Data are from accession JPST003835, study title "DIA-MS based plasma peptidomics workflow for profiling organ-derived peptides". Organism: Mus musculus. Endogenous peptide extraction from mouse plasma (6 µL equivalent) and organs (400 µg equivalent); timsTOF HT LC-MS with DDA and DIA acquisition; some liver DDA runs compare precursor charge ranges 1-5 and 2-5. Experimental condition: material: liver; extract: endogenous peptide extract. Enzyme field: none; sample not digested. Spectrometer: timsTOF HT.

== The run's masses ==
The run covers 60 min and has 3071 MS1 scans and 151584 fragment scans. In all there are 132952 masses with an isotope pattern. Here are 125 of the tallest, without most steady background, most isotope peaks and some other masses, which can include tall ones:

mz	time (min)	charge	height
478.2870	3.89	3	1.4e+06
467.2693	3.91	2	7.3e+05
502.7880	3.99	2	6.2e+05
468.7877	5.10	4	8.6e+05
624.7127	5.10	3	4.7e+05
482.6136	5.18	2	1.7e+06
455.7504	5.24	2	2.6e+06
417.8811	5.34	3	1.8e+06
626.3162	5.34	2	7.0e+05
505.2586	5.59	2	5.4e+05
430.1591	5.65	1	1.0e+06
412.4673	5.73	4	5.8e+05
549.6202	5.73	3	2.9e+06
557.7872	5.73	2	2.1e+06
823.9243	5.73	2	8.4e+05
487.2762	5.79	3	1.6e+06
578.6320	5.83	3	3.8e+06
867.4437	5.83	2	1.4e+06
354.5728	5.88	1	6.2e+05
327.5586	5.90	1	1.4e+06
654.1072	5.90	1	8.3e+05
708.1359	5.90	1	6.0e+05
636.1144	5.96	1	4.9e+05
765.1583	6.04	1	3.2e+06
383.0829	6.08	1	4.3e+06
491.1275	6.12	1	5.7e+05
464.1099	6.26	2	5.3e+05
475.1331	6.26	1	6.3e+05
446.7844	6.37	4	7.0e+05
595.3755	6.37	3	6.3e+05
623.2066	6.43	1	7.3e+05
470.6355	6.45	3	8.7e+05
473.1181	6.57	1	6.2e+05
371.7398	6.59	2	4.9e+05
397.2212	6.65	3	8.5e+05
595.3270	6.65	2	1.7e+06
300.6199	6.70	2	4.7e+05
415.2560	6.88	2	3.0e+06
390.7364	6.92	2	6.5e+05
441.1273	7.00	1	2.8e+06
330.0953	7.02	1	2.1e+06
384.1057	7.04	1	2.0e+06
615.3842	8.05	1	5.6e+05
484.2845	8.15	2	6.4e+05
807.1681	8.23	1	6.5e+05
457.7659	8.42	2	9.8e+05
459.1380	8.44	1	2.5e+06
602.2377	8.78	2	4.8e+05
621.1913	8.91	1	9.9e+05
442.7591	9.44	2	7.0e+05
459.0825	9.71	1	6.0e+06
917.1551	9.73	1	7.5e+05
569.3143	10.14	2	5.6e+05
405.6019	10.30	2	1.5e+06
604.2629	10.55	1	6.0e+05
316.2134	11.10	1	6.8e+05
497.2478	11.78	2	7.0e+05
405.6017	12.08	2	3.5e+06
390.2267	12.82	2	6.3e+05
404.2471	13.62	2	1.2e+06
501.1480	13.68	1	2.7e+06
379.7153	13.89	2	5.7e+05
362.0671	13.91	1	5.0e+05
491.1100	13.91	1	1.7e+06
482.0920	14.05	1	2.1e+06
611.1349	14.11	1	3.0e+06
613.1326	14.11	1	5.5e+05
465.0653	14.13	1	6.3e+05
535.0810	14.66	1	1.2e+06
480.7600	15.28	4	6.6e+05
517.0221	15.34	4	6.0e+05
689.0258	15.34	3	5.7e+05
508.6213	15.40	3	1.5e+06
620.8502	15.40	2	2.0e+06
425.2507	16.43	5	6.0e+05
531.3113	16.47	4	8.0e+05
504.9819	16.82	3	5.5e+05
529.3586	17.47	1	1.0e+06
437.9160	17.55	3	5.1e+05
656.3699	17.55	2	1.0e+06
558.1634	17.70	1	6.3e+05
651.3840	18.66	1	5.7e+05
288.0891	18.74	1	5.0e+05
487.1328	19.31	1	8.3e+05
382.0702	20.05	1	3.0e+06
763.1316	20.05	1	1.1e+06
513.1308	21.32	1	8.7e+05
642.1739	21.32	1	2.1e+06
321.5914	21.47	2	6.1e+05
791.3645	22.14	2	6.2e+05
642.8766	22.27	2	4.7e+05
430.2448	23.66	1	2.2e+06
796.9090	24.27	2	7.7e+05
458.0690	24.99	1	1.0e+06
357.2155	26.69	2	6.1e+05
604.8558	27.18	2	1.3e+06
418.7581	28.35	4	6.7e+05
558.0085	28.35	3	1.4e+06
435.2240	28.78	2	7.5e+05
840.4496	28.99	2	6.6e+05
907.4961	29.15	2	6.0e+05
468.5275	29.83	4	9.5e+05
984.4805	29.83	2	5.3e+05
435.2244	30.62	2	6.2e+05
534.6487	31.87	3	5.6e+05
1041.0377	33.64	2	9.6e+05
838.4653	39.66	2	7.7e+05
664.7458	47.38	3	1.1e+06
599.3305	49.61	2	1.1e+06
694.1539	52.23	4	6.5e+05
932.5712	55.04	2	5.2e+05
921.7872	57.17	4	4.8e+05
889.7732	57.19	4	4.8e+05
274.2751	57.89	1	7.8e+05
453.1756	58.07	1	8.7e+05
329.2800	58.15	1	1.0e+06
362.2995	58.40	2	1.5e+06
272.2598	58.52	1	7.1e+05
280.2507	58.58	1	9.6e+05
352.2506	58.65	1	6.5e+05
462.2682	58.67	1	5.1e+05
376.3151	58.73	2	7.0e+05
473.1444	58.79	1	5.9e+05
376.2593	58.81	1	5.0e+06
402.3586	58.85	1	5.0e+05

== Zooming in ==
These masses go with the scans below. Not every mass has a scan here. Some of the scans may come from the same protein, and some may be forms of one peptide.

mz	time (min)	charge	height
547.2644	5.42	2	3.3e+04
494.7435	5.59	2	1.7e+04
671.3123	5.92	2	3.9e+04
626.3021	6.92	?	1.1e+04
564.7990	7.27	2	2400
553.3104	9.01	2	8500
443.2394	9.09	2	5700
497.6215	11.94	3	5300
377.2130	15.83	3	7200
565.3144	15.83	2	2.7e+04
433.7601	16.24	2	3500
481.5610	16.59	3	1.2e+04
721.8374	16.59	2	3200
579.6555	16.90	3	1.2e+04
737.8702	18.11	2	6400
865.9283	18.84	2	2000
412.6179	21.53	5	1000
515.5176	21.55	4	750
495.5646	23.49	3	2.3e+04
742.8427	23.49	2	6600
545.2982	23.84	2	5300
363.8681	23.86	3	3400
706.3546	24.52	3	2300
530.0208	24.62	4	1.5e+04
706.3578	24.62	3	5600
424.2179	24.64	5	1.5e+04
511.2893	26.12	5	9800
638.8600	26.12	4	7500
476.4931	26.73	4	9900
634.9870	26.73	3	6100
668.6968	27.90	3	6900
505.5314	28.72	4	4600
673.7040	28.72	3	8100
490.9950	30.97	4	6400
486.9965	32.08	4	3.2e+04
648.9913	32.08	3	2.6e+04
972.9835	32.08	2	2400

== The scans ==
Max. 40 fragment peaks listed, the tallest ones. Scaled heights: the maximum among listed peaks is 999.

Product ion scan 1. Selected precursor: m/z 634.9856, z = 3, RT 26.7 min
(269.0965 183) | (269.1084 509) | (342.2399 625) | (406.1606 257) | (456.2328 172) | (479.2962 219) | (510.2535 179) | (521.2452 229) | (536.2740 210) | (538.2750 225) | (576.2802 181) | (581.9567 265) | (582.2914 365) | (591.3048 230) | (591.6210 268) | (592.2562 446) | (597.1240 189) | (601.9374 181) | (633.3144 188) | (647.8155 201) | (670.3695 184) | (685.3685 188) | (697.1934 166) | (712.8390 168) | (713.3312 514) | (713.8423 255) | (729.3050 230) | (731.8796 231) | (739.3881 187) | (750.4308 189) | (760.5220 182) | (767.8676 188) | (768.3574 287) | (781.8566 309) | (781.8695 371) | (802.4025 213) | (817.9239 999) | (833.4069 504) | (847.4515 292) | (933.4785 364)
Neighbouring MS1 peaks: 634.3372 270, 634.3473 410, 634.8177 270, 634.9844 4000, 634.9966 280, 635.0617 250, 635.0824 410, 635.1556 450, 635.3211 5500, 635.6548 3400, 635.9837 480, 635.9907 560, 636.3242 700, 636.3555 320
Proposed peptides: {"MHHQSVLHSGYFHPLL": "probable"}
Annotated peaks:
  817.92 y14(2+)
  342.24 y3
  269.11 b2
  833.41 b7
  933.48 y8
  406.16 b3
  591.30 y15(3+)
  479.30 y4
  685.37 y12(2+)
  712.84 b12(2+)

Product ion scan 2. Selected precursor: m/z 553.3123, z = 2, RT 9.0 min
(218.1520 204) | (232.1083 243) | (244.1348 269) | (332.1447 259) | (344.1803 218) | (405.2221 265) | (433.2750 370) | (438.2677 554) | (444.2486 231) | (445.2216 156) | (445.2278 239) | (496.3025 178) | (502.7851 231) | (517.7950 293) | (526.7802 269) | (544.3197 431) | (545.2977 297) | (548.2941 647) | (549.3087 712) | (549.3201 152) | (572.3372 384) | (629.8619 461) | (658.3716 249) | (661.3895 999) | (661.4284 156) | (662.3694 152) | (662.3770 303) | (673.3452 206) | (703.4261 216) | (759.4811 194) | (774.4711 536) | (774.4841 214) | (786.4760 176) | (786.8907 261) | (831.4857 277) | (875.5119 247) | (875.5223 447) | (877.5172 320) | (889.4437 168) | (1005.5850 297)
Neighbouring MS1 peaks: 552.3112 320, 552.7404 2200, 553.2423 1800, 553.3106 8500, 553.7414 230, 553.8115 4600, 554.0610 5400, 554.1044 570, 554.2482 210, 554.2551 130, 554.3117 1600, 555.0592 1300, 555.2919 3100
Proposed peptides: {"TETIIDKSKA": "confident"}
Annotated peaks:
  661.39 y6
  548.29 y5
  438.27 y8(2+)
  774.47 y7
  875.52 y8
  433.28 y4
  332.14 b3
  445.23 b4
  444.25 int. IDKS
  502.79 y9(2+)
  344.18 int. ETI
  673.35 b6
  218.15 y2

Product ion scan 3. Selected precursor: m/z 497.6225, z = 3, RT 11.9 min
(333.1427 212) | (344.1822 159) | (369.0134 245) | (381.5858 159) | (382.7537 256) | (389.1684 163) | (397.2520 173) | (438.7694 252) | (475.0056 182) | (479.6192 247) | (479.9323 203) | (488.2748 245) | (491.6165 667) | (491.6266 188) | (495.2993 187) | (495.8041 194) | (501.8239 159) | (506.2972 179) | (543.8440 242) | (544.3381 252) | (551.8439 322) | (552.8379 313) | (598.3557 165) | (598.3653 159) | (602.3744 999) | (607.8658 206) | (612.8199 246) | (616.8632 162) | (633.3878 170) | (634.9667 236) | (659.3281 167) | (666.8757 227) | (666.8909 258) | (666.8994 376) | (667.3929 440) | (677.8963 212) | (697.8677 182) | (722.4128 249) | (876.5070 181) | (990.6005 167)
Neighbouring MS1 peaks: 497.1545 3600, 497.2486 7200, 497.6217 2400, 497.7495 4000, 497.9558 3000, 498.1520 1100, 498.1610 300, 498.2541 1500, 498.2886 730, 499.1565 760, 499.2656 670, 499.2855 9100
Proposed peptides: {"GTETIIDKSKAVKT": "probable"}
Annotated peaks:
  602.37 y11(2+)
  491.62 parent-18(3+)
  551.84 y10(2+)
  666.89 y12(2+)
  438.77 y8(2+)
  495.80 y9(2+) 13C
  495.30 y9(2+)
  876.51 y8
  633.39 y6
  389.17 b4
  344.18 int. ETI

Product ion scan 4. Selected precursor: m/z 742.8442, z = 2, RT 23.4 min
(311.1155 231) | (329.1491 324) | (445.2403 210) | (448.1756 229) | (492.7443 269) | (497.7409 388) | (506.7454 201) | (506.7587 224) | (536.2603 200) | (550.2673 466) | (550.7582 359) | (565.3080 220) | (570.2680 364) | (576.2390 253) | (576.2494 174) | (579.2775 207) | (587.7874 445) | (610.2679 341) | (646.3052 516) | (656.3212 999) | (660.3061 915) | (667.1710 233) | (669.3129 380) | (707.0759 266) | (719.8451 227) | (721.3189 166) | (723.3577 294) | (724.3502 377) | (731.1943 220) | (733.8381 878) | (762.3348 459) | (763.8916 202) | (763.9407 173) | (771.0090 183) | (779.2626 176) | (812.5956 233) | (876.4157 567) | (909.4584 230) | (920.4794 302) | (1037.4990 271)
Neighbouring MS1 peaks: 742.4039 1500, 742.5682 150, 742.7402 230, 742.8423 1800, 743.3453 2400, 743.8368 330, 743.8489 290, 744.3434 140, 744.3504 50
Proposed peptides: {"[Acetyl]-MHHQSVLHSGYF": "confident"}
Annotated peaks:
  656.32 y11(2+)
  660.31 b11(2+)
  733.84 parent-18(2+)
  550.27 b9(2+)
  762.33 b6
  587.79 y10(2+)
  497.74 b8-18(2+)
  570.27 b10-17(2+)
  610.27 y5
  329.15 y2
  723.36 y6
  1037.50 y9
  576.24 b4
  311.12 b2
  909.46 y8
  448.18 b3
  579.28 y10-17(2+)
  506.75 b8(2+)

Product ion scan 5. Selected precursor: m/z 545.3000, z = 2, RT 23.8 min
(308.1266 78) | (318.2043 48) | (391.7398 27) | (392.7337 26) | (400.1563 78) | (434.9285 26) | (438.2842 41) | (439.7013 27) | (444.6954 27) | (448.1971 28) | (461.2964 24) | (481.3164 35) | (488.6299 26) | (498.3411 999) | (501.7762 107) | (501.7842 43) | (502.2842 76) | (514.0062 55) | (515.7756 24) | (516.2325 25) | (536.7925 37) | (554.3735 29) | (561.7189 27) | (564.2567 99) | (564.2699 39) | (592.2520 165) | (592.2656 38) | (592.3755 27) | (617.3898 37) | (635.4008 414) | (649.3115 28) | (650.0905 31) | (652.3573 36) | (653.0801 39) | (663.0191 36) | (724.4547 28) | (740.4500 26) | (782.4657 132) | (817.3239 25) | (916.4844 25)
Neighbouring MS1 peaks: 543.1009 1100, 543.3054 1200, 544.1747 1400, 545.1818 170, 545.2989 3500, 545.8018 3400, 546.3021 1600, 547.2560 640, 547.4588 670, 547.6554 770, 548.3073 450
Proposed peptides: {"SGYFHPLLR": "confident"}
Annotated peaks:
  498.34 y4
  635.40 y5
  592.25 b5
  782.47 y6
  501.78 y8(2+)
  564.26 a5
  308.13 b3
  318.20 y5(2+)
  536.79 parent-17(2+)
  481.32 y4-17
  448.20 int. YFH
  391.74 y6(2+)

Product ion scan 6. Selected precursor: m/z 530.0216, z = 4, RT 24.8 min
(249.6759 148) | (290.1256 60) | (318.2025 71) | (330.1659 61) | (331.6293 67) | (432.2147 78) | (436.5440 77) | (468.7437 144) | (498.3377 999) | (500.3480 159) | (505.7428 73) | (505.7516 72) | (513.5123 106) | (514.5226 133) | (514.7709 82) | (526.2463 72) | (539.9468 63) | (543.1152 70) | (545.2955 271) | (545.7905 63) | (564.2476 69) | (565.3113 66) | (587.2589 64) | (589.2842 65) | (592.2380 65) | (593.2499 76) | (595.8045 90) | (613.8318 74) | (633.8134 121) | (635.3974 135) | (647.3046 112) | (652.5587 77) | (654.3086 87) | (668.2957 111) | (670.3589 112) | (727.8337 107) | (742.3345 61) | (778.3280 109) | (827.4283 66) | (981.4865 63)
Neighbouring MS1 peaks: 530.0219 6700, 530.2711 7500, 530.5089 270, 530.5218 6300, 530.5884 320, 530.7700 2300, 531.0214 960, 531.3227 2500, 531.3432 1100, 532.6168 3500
Compared with scan 5, this peptide measures about 1027.47 Da heavier. The peaks in common include scan 5's y4, y5 and y5(2+).
Proposed peptides: {"[Acetyl]-M[Oxidation]HHQSVLHSGYFHPLLR": "probable"}
Annotated peaks:
  498.34 y4
  545.30 y9(2+)
  249.68 y4(2+)
  635.40 y5
  670.36 y11(2+)
  668.30 b11(2+)
  778.33 b6
  613.83 y10(2+)
  318.20 y5(2+)
  592.24 b4

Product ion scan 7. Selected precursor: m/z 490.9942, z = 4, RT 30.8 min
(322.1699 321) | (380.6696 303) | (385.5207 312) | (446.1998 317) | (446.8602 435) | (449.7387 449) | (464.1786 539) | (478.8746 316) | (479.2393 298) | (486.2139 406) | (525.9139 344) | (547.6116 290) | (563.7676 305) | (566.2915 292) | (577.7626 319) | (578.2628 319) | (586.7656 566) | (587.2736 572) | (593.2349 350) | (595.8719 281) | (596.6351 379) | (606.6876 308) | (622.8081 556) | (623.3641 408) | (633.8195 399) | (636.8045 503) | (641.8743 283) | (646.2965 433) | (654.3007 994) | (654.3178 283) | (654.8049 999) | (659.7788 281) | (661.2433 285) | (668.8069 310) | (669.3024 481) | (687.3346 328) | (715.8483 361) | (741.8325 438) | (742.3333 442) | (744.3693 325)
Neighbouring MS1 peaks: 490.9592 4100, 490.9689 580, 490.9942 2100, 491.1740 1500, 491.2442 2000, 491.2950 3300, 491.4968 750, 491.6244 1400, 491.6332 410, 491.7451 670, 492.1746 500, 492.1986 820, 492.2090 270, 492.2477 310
Proposed peptides: {"[Acetyl]-M[Oxidation]HHQSVLHSGYFHPLL": "possible"}
Annotated peaks:
  586.77 b10(2+)
  464.18 b3
  742.33 b12(2+) 13C
  741.83 b12(2+)
  577.76 b10-18(2+)
  578.26 b10-17(2+)
  380.67 b6-18(2+)
  661.24 b5-18
  654.32 parent(3+)
  659.78 b11-17(2+)

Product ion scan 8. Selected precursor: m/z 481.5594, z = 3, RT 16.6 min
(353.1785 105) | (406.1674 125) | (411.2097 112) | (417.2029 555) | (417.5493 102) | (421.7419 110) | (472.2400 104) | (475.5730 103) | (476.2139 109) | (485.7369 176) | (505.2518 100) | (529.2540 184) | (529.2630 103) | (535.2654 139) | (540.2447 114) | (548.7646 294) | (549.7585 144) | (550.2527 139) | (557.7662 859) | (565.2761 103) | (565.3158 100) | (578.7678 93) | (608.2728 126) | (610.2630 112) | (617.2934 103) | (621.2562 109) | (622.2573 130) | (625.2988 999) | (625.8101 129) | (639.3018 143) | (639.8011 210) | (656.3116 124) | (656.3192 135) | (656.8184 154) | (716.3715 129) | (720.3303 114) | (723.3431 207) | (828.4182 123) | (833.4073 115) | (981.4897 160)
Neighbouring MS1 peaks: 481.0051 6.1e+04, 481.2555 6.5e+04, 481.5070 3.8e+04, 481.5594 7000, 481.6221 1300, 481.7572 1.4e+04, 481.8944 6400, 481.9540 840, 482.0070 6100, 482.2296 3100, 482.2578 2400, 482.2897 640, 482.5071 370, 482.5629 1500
Relative to scan 4, the neutral mass is about 42.02 Da lighter. Recurring here: scan 4's y5, y6 and y11(2+). Moved by the same mass, divided by the ion's charge: that scan's b3 to 406.17, b6 to 720.33, b8(2+) to 485.74, b9(2+) to 529.25, b11(2+) to 639.30.
Proposed peptides: {"MHHQSVLHSGYF": "confident"}
Annotated peaks:
  557.77 b10(2+)
  417.20 b7(2+)
  548.76 b10-18(2+)
  639.80 b11(2+) 13C
  723.34 y6
  529.25 b9(2+)
  485.74 b8(2+)
  656.82 y11(2+) 13C
  639.30 b11(2+)
  406.17 b3
  656.31 y11(2+)
  833.41 b7
  720.33 b6
  610.26 y5
  621.26 b5

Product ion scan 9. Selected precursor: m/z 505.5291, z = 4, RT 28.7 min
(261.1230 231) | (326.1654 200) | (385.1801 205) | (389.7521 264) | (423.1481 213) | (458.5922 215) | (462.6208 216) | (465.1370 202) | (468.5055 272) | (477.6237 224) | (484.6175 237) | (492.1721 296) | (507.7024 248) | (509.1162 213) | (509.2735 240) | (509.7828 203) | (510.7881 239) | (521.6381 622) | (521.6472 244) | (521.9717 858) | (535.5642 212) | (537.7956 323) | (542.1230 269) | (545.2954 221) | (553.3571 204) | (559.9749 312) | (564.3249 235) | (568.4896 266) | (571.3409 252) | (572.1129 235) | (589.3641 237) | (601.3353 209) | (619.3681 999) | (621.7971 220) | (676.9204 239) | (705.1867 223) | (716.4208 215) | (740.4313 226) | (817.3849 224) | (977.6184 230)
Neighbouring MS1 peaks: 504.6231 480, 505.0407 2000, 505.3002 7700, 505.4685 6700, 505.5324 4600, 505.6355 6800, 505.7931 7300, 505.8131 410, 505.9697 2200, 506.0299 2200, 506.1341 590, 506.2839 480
Proposed peptides: {"NNLDPDLPYKFLKAKKD": "probable"}
Annotated peaks:
  619.37 y10(2+)
  521.97 y13(3+) 13C
  521.64 y13(3+)
  559.97 y14(3+)
  589.36 y5
  977.62 y8

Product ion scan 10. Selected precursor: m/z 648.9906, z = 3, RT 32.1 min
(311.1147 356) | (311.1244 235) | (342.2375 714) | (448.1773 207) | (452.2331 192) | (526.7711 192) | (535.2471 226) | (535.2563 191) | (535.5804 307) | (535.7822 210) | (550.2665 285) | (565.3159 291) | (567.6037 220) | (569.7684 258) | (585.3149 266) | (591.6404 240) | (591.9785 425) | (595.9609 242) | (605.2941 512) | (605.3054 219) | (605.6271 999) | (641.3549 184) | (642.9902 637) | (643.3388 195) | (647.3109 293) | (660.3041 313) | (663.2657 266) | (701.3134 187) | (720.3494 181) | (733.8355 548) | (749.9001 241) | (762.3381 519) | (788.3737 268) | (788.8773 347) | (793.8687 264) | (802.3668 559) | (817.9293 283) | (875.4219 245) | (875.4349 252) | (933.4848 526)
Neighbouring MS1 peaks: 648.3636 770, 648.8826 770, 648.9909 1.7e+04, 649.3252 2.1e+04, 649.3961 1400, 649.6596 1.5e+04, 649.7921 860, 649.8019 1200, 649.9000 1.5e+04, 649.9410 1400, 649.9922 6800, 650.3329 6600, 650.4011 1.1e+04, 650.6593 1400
Relative to scan 1, the neutral mass is about 42.02 Da heavier. Recurring here: scan 1's y3, y8 and y14(2+). Moved by the same mass, divided by the ion's charge: scan 1's b2 to 311.11, b3 to 448.18, b7 to 875.42, b12(2+) to 733.84.
Proposed peptides: {"[Acetyl]-MHHQSVLHSGYFHPLL": "confident"}
Annotated peaks:
  342.24 y3
  642.99 parent-18(3+)
  802.37 b13(2+)
  733.84 b12(2+)
  933.48 y8
  762.34 b6
  311.11 b2
  660.30 b11(2+)
  550.27 b9(2+)
  817.93 y14(2+)
  663.27 b5
  569.77 b10-18(2+)
  875.42 b7
  535.78 y9(2+)
  448.18 b3
  526.77 y9-18(2+)

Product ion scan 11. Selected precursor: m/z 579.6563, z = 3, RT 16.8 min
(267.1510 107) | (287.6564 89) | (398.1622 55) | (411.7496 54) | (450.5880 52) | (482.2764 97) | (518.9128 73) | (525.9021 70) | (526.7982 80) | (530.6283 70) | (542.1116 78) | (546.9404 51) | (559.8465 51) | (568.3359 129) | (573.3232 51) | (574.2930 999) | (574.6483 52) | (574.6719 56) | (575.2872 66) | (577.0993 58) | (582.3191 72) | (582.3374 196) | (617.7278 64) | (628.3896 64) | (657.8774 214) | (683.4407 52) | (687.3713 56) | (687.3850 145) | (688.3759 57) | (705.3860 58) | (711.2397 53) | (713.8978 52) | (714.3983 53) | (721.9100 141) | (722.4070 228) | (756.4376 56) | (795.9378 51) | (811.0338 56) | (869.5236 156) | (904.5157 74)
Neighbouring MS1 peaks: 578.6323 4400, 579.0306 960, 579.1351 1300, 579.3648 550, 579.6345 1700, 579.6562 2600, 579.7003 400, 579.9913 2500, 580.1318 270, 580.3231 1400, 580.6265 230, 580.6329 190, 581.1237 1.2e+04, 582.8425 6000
Proposed peptides: {"FFQGKKNSLLPNSRT": "probable"}
Annotated peaks:
  574.29 y5
  722.41 b13-18(2+)
  657.88 y12(2+)
  582.34 b10(2+)
  687.39 y6
  721.91 y13(2+)
  267.15 a2
  287.66 y5(2+)
  573.32 b10-18(2+)

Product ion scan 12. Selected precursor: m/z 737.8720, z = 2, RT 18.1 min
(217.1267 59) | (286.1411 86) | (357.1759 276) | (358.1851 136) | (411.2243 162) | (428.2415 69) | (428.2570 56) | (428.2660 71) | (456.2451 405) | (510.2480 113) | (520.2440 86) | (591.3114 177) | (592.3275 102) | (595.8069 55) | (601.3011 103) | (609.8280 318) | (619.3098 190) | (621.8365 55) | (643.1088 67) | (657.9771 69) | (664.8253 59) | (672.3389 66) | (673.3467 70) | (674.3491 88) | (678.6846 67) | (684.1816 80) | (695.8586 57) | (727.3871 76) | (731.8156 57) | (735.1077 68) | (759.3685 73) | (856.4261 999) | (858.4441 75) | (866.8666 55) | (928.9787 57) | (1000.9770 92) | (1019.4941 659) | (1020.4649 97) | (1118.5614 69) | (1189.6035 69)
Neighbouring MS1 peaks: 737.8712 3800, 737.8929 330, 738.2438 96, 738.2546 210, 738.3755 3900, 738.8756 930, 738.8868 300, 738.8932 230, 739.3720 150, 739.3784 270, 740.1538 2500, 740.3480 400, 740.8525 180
Proposed peptides: {"GDIAVYPSGNARPTG": "confident"}
Annotated peaks:
  856.43 y9
  1019.49 y10
  456.25 b5
  357.18 b4
  619.31 b6
  591.31 a6
  510.25 y10(2+)
  601.30 b12(2+)
  286.14 b3
  759.37 y8
  1118.56 y11
  1189.60 y12
  672.34 y7

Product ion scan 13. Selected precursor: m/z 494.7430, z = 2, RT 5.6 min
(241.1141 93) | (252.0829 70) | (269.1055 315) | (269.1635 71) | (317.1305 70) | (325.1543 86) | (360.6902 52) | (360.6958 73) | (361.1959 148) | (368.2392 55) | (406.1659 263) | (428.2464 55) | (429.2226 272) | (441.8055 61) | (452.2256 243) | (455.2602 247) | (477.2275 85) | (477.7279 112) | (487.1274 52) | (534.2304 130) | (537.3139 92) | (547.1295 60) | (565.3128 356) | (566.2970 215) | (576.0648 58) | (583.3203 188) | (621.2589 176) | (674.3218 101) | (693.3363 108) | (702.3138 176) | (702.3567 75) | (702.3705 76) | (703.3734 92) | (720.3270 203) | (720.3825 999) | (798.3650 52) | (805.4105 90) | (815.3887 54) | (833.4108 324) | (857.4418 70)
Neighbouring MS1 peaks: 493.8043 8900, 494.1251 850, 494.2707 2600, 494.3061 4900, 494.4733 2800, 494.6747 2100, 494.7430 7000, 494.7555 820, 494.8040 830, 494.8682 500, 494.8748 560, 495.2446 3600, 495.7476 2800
Compared with scan 8, the neutral mass is about 454.18 Da lighter. Shared peaks include that scan's b3, b5, b6 and b7. Moved by the same mass, divided by the ion's charge: scan 8's y6 to 269.16 (y2 here), y11(2+) to 429.22 (y7(2+) here).
Proposed peptides: {"MHHQSVLH": "confident"}
Annotated peaks:
  720.38 y6
  565.31 y5-18
  833.41 b7
  269.11 b2
  429.22 y7(2+)
  406.17 b3
  455.26 y4
  452.23 int. HQSV
  566.30 y5-17
  720.33 b6
  583.32 y5
  702.31 b6-18
  621.26 b5
  534.23 b4
  241.11 a2
  702.37 y6-18
  360.70 y6(2+)
  269.16 y2
  857.44 y7
  815.39 b7-18

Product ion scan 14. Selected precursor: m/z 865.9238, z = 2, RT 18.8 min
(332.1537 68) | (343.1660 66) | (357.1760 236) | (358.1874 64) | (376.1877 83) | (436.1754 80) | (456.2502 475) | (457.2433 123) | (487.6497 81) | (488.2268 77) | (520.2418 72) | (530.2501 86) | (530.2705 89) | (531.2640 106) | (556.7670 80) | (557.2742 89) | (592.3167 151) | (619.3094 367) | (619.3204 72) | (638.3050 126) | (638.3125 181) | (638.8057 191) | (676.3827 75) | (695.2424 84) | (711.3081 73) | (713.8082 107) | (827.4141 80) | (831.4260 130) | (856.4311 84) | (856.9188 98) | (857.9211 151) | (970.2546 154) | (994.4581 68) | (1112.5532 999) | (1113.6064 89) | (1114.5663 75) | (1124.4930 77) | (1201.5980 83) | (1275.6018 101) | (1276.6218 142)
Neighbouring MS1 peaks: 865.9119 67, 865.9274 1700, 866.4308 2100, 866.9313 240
Against scan 12, this peptide measures about 256.10 Da heavier. Shared peaks include scan 12's b4, b5 and b6. Moved by the same mass, divided by the ion's charge: that scan's y9 to 1112.55 (y13 here), y10 to 1275.60 (y14 here), y10(2+) to 638.31 (y14(2+) here).
Proposed peptides: {"GDIAVYPSGNARPTGGAGA": "probable"}
Annotated peaks:
  1112.55 y13
  456.25 b5
  619.31 b6
  357.18 b4
  638.81 y14(2+) 13C
  638.31 y14(2+)
  1275.60 y14
  856.92 parent-18(2+)
  530.25 y7
  1201.60 b12
  556.77 y13(2+)
  332.15 y5

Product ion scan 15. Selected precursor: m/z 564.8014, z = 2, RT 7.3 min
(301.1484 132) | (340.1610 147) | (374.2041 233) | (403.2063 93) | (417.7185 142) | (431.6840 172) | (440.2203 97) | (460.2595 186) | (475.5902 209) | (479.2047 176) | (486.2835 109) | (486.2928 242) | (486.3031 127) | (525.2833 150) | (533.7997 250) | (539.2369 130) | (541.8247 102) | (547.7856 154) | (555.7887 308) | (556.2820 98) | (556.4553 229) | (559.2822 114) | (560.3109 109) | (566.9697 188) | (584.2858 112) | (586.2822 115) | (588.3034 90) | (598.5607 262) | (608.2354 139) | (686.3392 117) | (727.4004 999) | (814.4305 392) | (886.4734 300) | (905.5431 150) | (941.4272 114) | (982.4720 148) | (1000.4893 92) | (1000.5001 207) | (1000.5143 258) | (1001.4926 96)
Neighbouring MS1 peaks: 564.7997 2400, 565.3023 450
Proposed peptides: {"KDASPGSPLEK": "confident"}
Annotated peaks:
  727.40 y7
  814.43 y8
  555.79 parent-18(2+)
  486.29 y4
  982.47 b10
  539.24 b6-17
  556.28 b6
  1001.49 y10 13C
  1000.49 y10

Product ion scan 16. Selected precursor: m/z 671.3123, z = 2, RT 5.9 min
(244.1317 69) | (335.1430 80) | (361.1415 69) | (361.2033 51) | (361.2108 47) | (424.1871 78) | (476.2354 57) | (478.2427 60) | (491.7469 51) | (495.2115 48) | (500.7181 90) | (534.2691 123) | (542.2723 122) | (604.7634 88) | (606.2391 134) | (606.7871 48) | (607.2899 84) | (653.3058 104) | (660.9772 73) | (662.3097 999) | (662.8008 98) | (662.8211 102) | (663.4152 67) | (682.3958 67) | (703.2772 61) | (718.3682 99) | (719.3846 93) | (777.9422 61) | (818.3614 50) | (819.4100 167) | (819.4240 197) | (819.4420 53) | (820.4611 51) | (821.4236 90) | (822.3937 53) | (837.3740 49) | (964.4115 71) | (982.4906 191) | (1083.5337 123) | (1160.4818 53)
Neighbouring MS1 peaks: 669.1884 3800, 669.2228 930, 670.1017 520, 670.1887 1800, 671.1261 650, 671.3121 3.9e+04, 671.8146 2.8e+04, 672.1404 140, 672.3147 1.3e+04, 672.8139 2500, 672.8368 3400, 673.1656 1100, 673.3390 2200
Proposed peptides: {"EETYTNKDVDK": "confident"}
Annotated peaks:
  662.31 parent-18(2+)
  819.42 y7
  982.49 y8
  606.24 b5-18
  1083.53 y9
  542.27 y9(2+)
  718.37 y6
  662.80 parent-17(2+)
  244.13 y2-18
  476.24 y4
  491.75 y8(2+)
  606.79 y10(2+)
  495.21 int. ETYT
  361.21 y3

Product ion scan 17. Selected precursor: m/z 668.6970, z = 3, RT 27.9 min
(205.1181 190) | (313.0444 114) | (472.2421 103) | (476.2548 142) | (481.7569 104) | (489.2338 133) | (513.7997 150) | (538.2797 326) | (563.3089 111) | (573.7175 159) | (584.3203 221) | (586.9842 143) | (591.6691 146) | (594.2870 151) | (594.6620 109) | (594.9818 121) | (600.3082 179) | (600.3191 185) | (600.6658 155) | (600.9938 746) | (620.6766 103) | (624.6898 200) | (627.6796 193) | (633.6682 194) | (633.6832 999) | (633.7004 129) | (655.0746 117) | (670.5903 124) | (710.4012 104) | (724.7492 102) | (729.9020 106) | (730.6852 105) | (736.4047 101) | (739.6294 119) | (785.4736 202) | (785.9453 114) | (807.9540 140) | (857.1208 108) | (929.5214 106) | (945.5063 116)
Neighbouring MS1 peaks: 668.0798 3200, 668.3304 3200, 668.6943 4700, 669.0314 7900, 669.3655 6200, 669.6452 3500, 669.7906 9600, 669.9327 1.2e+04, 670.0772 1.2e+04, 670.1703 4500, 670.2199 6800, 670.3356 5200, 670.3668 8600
Proposed peptides: {"SFRVSKDASPGSPLEKLVS": "possible"}
Annotated peaks:
  538.28 b10(2+)
  584.32 y12-17(2+)
  785.47 y7
  205.12 y2
  513.80 y10(2+)
  929.52 y9

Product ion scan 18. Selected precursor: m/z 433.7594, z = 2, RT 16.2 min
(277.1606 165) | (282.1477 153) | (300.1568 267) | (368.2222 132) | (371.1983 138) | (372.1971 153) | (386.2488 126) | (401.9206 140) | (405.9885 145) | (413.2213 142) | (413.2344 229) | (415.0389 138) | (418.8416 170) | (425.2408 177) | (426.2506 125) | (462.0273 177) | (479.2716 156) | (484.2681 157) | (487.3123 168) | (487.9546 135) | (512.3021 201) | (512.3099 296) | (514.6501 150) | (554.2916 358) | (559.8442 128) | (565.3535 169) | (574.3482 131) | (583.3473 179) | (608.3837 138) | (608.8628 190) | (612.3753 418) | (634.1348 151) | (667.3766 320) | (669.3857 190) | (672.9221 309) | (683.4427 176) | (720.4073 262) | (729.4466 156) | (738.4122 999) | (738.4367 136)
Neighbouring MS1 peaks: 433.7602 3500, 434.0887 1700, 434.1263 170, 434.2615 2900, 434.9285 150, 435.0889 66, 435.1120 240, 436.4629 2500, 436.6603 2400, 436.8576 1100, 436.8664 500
Proposed peptides: {"KALADLVH": "confident"}
Annotated peaks:
  738.41 y7
  612.38 b6
  554.29 y5
  667.38 y6
  300.16 int. LAD
  720.41 y7-18
  425.24 parent-17(2+)
  368.22 y3

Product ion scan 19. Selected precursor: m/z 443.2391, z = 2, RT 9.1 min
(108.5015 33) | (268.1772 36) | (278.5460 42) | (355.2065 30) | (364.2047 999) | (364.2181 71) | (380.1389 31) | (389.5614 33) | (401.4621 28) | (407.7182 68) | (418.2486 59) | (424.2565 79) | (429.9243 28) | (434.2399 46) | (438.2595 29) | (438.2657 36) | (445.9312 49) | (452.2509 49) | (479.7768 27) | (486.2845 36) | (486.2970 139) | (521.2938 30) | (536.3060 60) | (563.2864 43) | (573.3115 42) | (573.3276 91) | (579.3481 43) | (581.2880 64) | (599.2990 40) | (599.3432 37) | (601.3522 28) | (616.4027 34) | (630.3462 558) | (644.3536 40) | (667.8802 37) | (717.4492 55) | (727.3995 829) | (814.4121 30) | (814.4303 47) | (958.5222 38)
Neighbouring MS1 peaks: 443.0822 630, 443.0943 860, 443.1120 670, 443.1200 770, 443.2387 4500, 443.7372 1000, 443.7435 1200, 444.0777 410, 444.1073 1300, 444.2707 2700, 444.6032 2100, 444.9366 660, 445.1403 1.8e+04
Relative to scan 15, this peptide measures about 243.12 Da lighter. The peaks in common include scan 15's y4, y7 and y8.
Proposed peptides: {"ASPGSPLEK": "confident"}
Annotated peaks:
  364.20 y7(2+)
  727.40 y7
  630.35 y6
  486.30 y4
  573.33 y5
  407.72 y8(2+)
  452.25 int. PGSPL
  814.43 y8
  434.24 parent-18(2+)

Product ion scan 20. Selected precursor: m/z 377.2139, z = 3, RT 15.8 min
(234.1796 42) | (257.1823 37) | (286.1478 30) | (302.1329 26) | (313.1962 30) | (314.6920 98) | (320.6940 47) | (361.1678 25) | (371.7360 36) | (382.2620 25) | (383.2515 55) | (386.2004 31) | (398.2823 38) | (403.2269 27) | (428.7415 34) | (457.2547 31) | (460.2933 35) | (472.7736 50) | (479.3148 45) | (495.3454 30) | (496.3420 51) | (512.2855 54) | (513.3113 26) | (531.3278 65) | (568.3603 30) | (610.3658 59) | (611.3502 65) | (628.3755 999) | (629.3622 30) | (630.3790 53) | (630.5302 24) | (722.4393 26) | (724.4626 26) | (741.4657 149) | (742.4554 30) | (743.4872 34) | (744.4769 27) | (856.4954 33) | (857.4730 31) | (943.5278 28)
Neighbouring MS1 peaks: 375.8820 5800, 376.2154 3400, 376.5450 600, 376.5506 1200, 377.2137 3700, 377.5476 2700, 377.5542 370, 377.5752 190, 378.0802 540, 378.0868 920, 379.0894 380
Proposed peptides: {"SVSDLPKRLD": "confident"}
Annotated peaks:
  628.38 y5
  741.47 y6
  314.69 y5(2+)
  611.35 y5-17
  531.33 y4
  610.37 y5-18
  428.74 y7(2+)
  856.50 y7
  386.20 y3-17
  943.53 y8
  403.23 y3
  302.13 int. VSD
  513.31 y4-18

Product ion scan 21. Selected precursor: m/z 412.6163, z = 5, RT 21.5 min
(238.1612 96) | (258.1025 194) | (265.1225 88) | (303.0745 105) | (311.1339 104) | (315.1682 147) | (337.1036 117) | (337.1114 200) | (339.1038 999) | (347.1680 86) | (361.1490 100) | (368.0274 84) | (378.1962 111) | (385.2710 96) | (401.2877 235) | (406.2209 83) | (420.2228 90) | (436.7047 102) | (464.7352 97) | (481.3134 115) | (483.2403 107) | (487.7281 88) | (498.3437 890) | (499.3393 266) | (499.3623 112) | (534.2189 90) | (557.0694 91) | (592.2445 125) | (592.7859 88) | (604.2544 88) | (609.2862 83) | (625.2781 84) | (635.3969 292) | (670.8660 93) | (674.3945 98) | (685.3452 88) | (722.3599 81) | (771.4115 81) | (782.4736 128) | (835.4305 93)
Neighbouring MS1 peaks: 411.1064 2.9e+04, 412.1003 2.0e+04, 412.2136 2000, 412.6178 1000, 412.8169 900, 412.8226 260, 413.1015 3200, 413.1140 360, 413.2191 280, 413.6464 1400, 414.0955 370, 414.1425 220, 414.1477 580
Against scan 5, this peptide measures about 969.46 Da heavier. Shared peaks include scan 5's y4, y5 and y6.
Proposed peptides: {"MHHQSVLHSGYFHPLLR": "probable"}
Annotated peaks:
  498.34 y4
  635.40 y5
  401.29 y3
  315.17 int. QSV
  782.47 y6
  481.31 y4-17
  311.13 b5(2+)
  534.22 b4

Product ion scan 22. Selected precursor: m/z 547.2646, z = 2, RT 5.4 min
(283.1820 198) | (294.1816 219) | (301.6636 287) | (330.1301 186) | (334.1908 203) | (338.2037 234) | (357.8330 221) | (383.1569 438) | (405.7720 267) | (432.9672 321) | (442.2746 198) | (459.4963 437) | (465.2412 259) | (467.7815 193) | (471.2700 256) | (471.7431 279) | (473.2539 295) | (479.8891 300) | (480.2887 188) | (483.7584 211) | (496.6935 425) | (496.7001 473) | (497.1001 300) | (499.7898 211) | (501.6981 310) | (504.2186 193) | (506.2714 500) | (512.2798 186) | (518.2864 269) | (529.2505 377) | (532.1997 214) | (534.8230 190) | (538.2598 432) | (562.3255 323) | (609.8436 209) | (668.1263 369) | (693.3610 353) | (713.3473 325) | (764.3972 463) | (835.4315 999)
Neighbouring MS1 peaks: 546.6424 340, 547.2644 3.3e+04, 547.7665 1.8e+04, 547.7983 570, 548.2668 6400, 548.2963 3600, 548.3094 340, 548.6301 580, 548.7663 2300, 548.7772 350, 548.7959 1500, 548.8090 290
Proposed peptides: {"EEAAMKAKTD": "probable"}
Annotated peaks:
  835.43 y8
  764.40 y7
  383.16 b4-18
  538.26 parent-18(2+)
  693.36 y6
  562.33 y5
  471.74 b9-18(2+)
  532.20 b5
  330.13 b3

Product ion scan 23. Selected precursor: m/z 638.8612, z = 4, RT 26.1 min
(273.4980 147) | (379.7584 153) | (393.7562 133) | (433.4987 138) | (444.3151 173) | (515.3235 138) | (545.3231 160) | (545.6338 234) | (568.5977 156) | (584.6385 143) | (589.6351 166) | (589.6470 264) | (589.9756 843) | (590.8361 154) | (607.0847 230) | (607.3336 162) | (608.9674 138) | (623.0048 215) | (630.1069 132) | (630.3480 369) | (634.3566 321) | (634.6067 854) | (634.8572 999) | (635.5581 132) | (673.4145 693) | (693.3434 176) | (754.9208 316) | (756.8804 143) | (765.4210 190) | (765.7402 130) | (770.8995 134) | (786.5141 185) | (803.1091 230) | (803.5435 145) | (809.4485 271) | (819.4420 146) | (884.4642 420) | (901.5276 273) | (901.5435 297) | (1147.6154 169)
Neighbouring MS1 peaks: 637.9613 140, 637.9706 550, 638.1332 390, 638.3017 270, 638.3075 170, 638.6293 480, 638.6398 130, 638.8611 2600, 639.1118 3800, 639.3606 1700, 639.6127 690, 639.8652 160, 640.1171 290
Proposed peptides: {"AFRGLKLEETYTNKDVDKALLK": "probable"}
Annotated peaks:
  634.86 parent-17(4+) 13C
  634.61 parent-17(4+)
  673.41 b6
  634.36 parent-18(4+)
  754.92 y13(2+)
  901.53 y8
  589.65 y15(3+)
  786.51 b7
  444.32 y4
  589.64 b15(3+)
  545.32 b5
  819.44 y14(2+)
  515.32 y9(2+)
  393.76 b7(2+)

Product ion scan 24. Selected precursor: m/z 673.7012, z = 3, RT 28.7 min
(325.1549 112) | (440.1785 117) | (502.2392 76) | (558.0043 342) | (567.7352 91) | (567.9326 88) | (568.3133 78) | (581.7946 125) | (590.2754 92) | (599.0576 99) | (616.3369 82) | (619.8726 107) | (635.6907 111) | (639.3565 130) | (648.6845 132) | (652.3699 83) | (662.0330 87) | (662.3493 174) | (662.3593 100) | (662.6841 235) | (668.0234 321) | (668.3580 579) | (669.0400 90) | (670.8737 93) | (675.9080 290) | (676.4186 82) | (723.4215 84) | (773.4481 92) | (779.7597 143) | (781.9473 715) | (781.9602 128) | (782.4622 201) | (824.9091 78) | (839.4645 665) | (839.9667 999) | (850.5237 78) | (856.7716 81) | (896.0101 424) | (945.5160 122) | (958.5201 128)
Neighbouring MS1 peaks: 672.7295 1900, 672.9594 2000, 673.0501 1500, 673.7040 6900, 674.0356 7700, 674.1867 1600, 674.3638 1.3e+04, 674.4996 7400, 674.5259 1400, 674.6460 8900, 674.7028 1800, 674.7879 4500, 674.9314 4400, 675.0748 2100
Proposed peptides: {"NNLDPDLPYKFLKAKKD": "probable"}
Annotated peaks:
  839.97 y14(2+) 13C
  781.95 y13(2+)
  839.46 y14(2+)
  668.36 parent-17(3+) 13C
  896.01 y15(2+)
  668.02 parent-17(3+)
  675.91 y11(2+)
  440.18 b4-17
  325.15 b3-17
  635.69 y16(3+)
  773.45 y13-17(2+)

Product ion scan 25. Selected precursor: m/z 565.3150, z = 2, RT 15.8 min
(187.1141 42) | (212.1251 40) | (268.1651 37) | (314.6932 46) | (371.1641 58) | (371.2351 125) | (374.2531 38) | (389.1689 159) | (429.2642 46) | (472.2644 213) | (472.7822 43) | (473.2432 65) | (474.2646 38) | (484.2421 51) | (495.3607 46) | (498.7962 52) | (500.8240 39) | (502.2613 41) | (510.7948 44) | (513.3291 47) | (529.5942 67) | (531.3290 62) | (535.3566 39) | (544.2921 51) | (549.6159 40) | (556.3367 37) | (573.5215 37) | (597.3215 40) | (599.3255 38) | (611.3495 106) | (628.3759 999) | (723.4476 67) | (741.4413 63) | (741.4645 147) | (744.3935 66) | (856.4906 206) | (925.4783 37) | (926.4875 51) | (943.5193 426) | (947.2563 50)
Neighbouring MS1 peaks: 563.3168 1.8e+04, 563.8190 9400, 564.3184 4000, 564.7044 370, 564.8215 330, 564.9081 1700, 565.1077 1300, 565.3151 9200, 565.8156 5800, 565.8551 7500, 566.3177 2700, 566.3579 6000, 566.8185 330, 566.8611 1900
Same neutral mass as scan 20, at another charge and at about the same time. Recurring here: scan 20's y4, y5, y5(2+), y6, y7 and y8.
Proposed peptides: {"SVSDLPKRLD": "confident"}
Annotated peaks:
  628.38 y5
  943.52 y8
  472.26 y8(2+)
  856.49 y7
  389.17 b4
  741.46 y6
  371.24 y6(2+)
  611.35 y5-17
  723.45 y6-18
  531.33 y4
  498.80 b9(2+)
  926.49 y8-17
  484.24 b5-18
  314.69 y5(2+)

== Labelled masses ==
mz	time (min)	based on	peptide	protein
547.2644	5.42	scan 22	EEAAMKAKTD	Fam162a
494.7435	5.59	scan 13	MHHQSVLH	Alad
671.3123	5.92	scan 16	EETYTNKDVDK	Hmgcs2
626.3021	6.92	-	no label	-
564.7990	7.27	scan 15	KDASPGSPLEK	Hmgcs2
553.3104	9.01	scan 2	TETIIDKSKA	Hmgcs2
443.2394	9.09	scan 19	ASPGSPLEK	Hmgcs2
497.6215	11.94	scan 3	GTETIIDKSKAVKT	Hmgcs2
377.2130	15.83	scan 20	SVSDLPKRLD	Hmgcs2
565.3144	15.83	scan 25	SVSDLPKRLD	Hmgcs2
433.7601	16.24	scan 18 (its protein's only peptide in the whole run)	KALADLVH	Fech (rests on one peptide)
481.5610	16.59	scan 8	MHHQSVLHSGYF	Alad
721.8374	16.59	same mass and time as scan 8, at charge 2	MHHQSVLHSGYF	Alad
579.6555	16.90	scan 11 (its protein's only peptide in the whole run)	FFQGKKNSLLPNSRT	Isoc2b (rests on one peptide)
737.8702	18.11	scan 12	GDIAVYPSGNARPTG	Hmgcs2
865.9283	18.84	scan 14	GDIAVYPSGNARPTGGAGA	Hmgcs2
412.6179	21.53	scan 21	MHHQSVLHSGYFHPLLR	Alad
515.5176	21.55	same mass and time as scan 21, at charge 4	MHHQSVLHSGYFHPLLR	Alad
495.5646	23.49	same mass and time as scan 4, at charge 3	[Acetyl]-MHHQSVLHSGYF	Alad
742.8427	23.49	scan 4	[Acetyl]-MHHQSVLHSGYF	Alad
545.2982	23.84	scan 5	SGYFHPLLR	Alad
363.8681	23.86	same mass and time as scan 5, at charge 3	SGYFHPLLR	Alad
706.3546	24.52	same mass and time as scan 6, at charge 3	[Acetyl]-M[Oxidation]HHQSVLHSGYFHPLLR	Alad
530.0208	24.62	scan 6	[Acetyl]-M[Oxidation]HHQSVLHSGYFHPLLR	Alad
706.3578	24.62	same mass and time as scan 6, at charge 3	[Acetyl]-M[Oxidation]HHQSVLHSGYFHPLLR	Alad
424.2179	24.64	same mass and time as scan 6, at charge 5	[Acetyl]-M[Oxidation]HHQSVLHSGYFHPLLR	Alad
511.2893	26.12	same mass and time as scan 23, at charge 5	AFRGLKLEETYTNKDVDKALLK	Hmgcs2
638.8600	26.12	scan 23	AFRGLKLEETYTNKDVDKALLK	Hmgcs2
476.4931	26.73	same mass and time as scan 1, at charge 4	MHHQSVLHSGYFHPLL	Alad
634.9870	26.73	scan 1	MHHQSVLHSGYFHPLL	Alad
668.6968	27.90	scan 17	SFRVSKDASPGSPLEKLVS (uncertain)	Hmgcs2, if the peptide is right
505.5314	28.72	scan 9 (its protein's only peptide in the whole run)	NNLDPDLPYKFLKAKKD	Dhrs7 (rests on one peptide)
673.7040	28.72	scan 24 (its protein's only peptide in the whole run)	NNLDPDLPYKFLKAKKD	Dhrs7 (rests on one peptide)
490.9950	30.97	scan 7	[Acetyl]-M[Oxidation]HHQSVLHSGYFHPLL (uncertain)	Alad, if the peptide is right
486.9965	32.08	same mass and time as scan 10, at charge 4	[Acetyl]-MHHQSVLHSGYFHPLL	Alad
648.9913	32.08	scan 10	[Acetyl]-MHHQSVLHSGYFHPLL	Alad
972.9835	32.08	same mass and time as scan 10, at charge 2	[Acetyl]-MHHQSVLHSGYFHPLL	Alad

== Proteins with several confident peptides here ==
- Scans 1, 4, 5, 6, 8, 10, 13 and 21: 5 peptides of Delta-aminolevulinic acid dehydratase (Alad, P10518). These scans cover residues 1-17 of its 330 residues. Scan 7 may belong here too.
- Scans 2, 3, 12, 14, 15, 16, 19, 20, 23 and 25: 9 peptides of Hydroxymethylglutaryl-CoA synthase, mitochondrial (Hmgcs2, P54869). These scans cover residues 130-143, 195-213, 337-358, 427-437 and 441-450 of its 508 residues. Scan 17 may belong here too.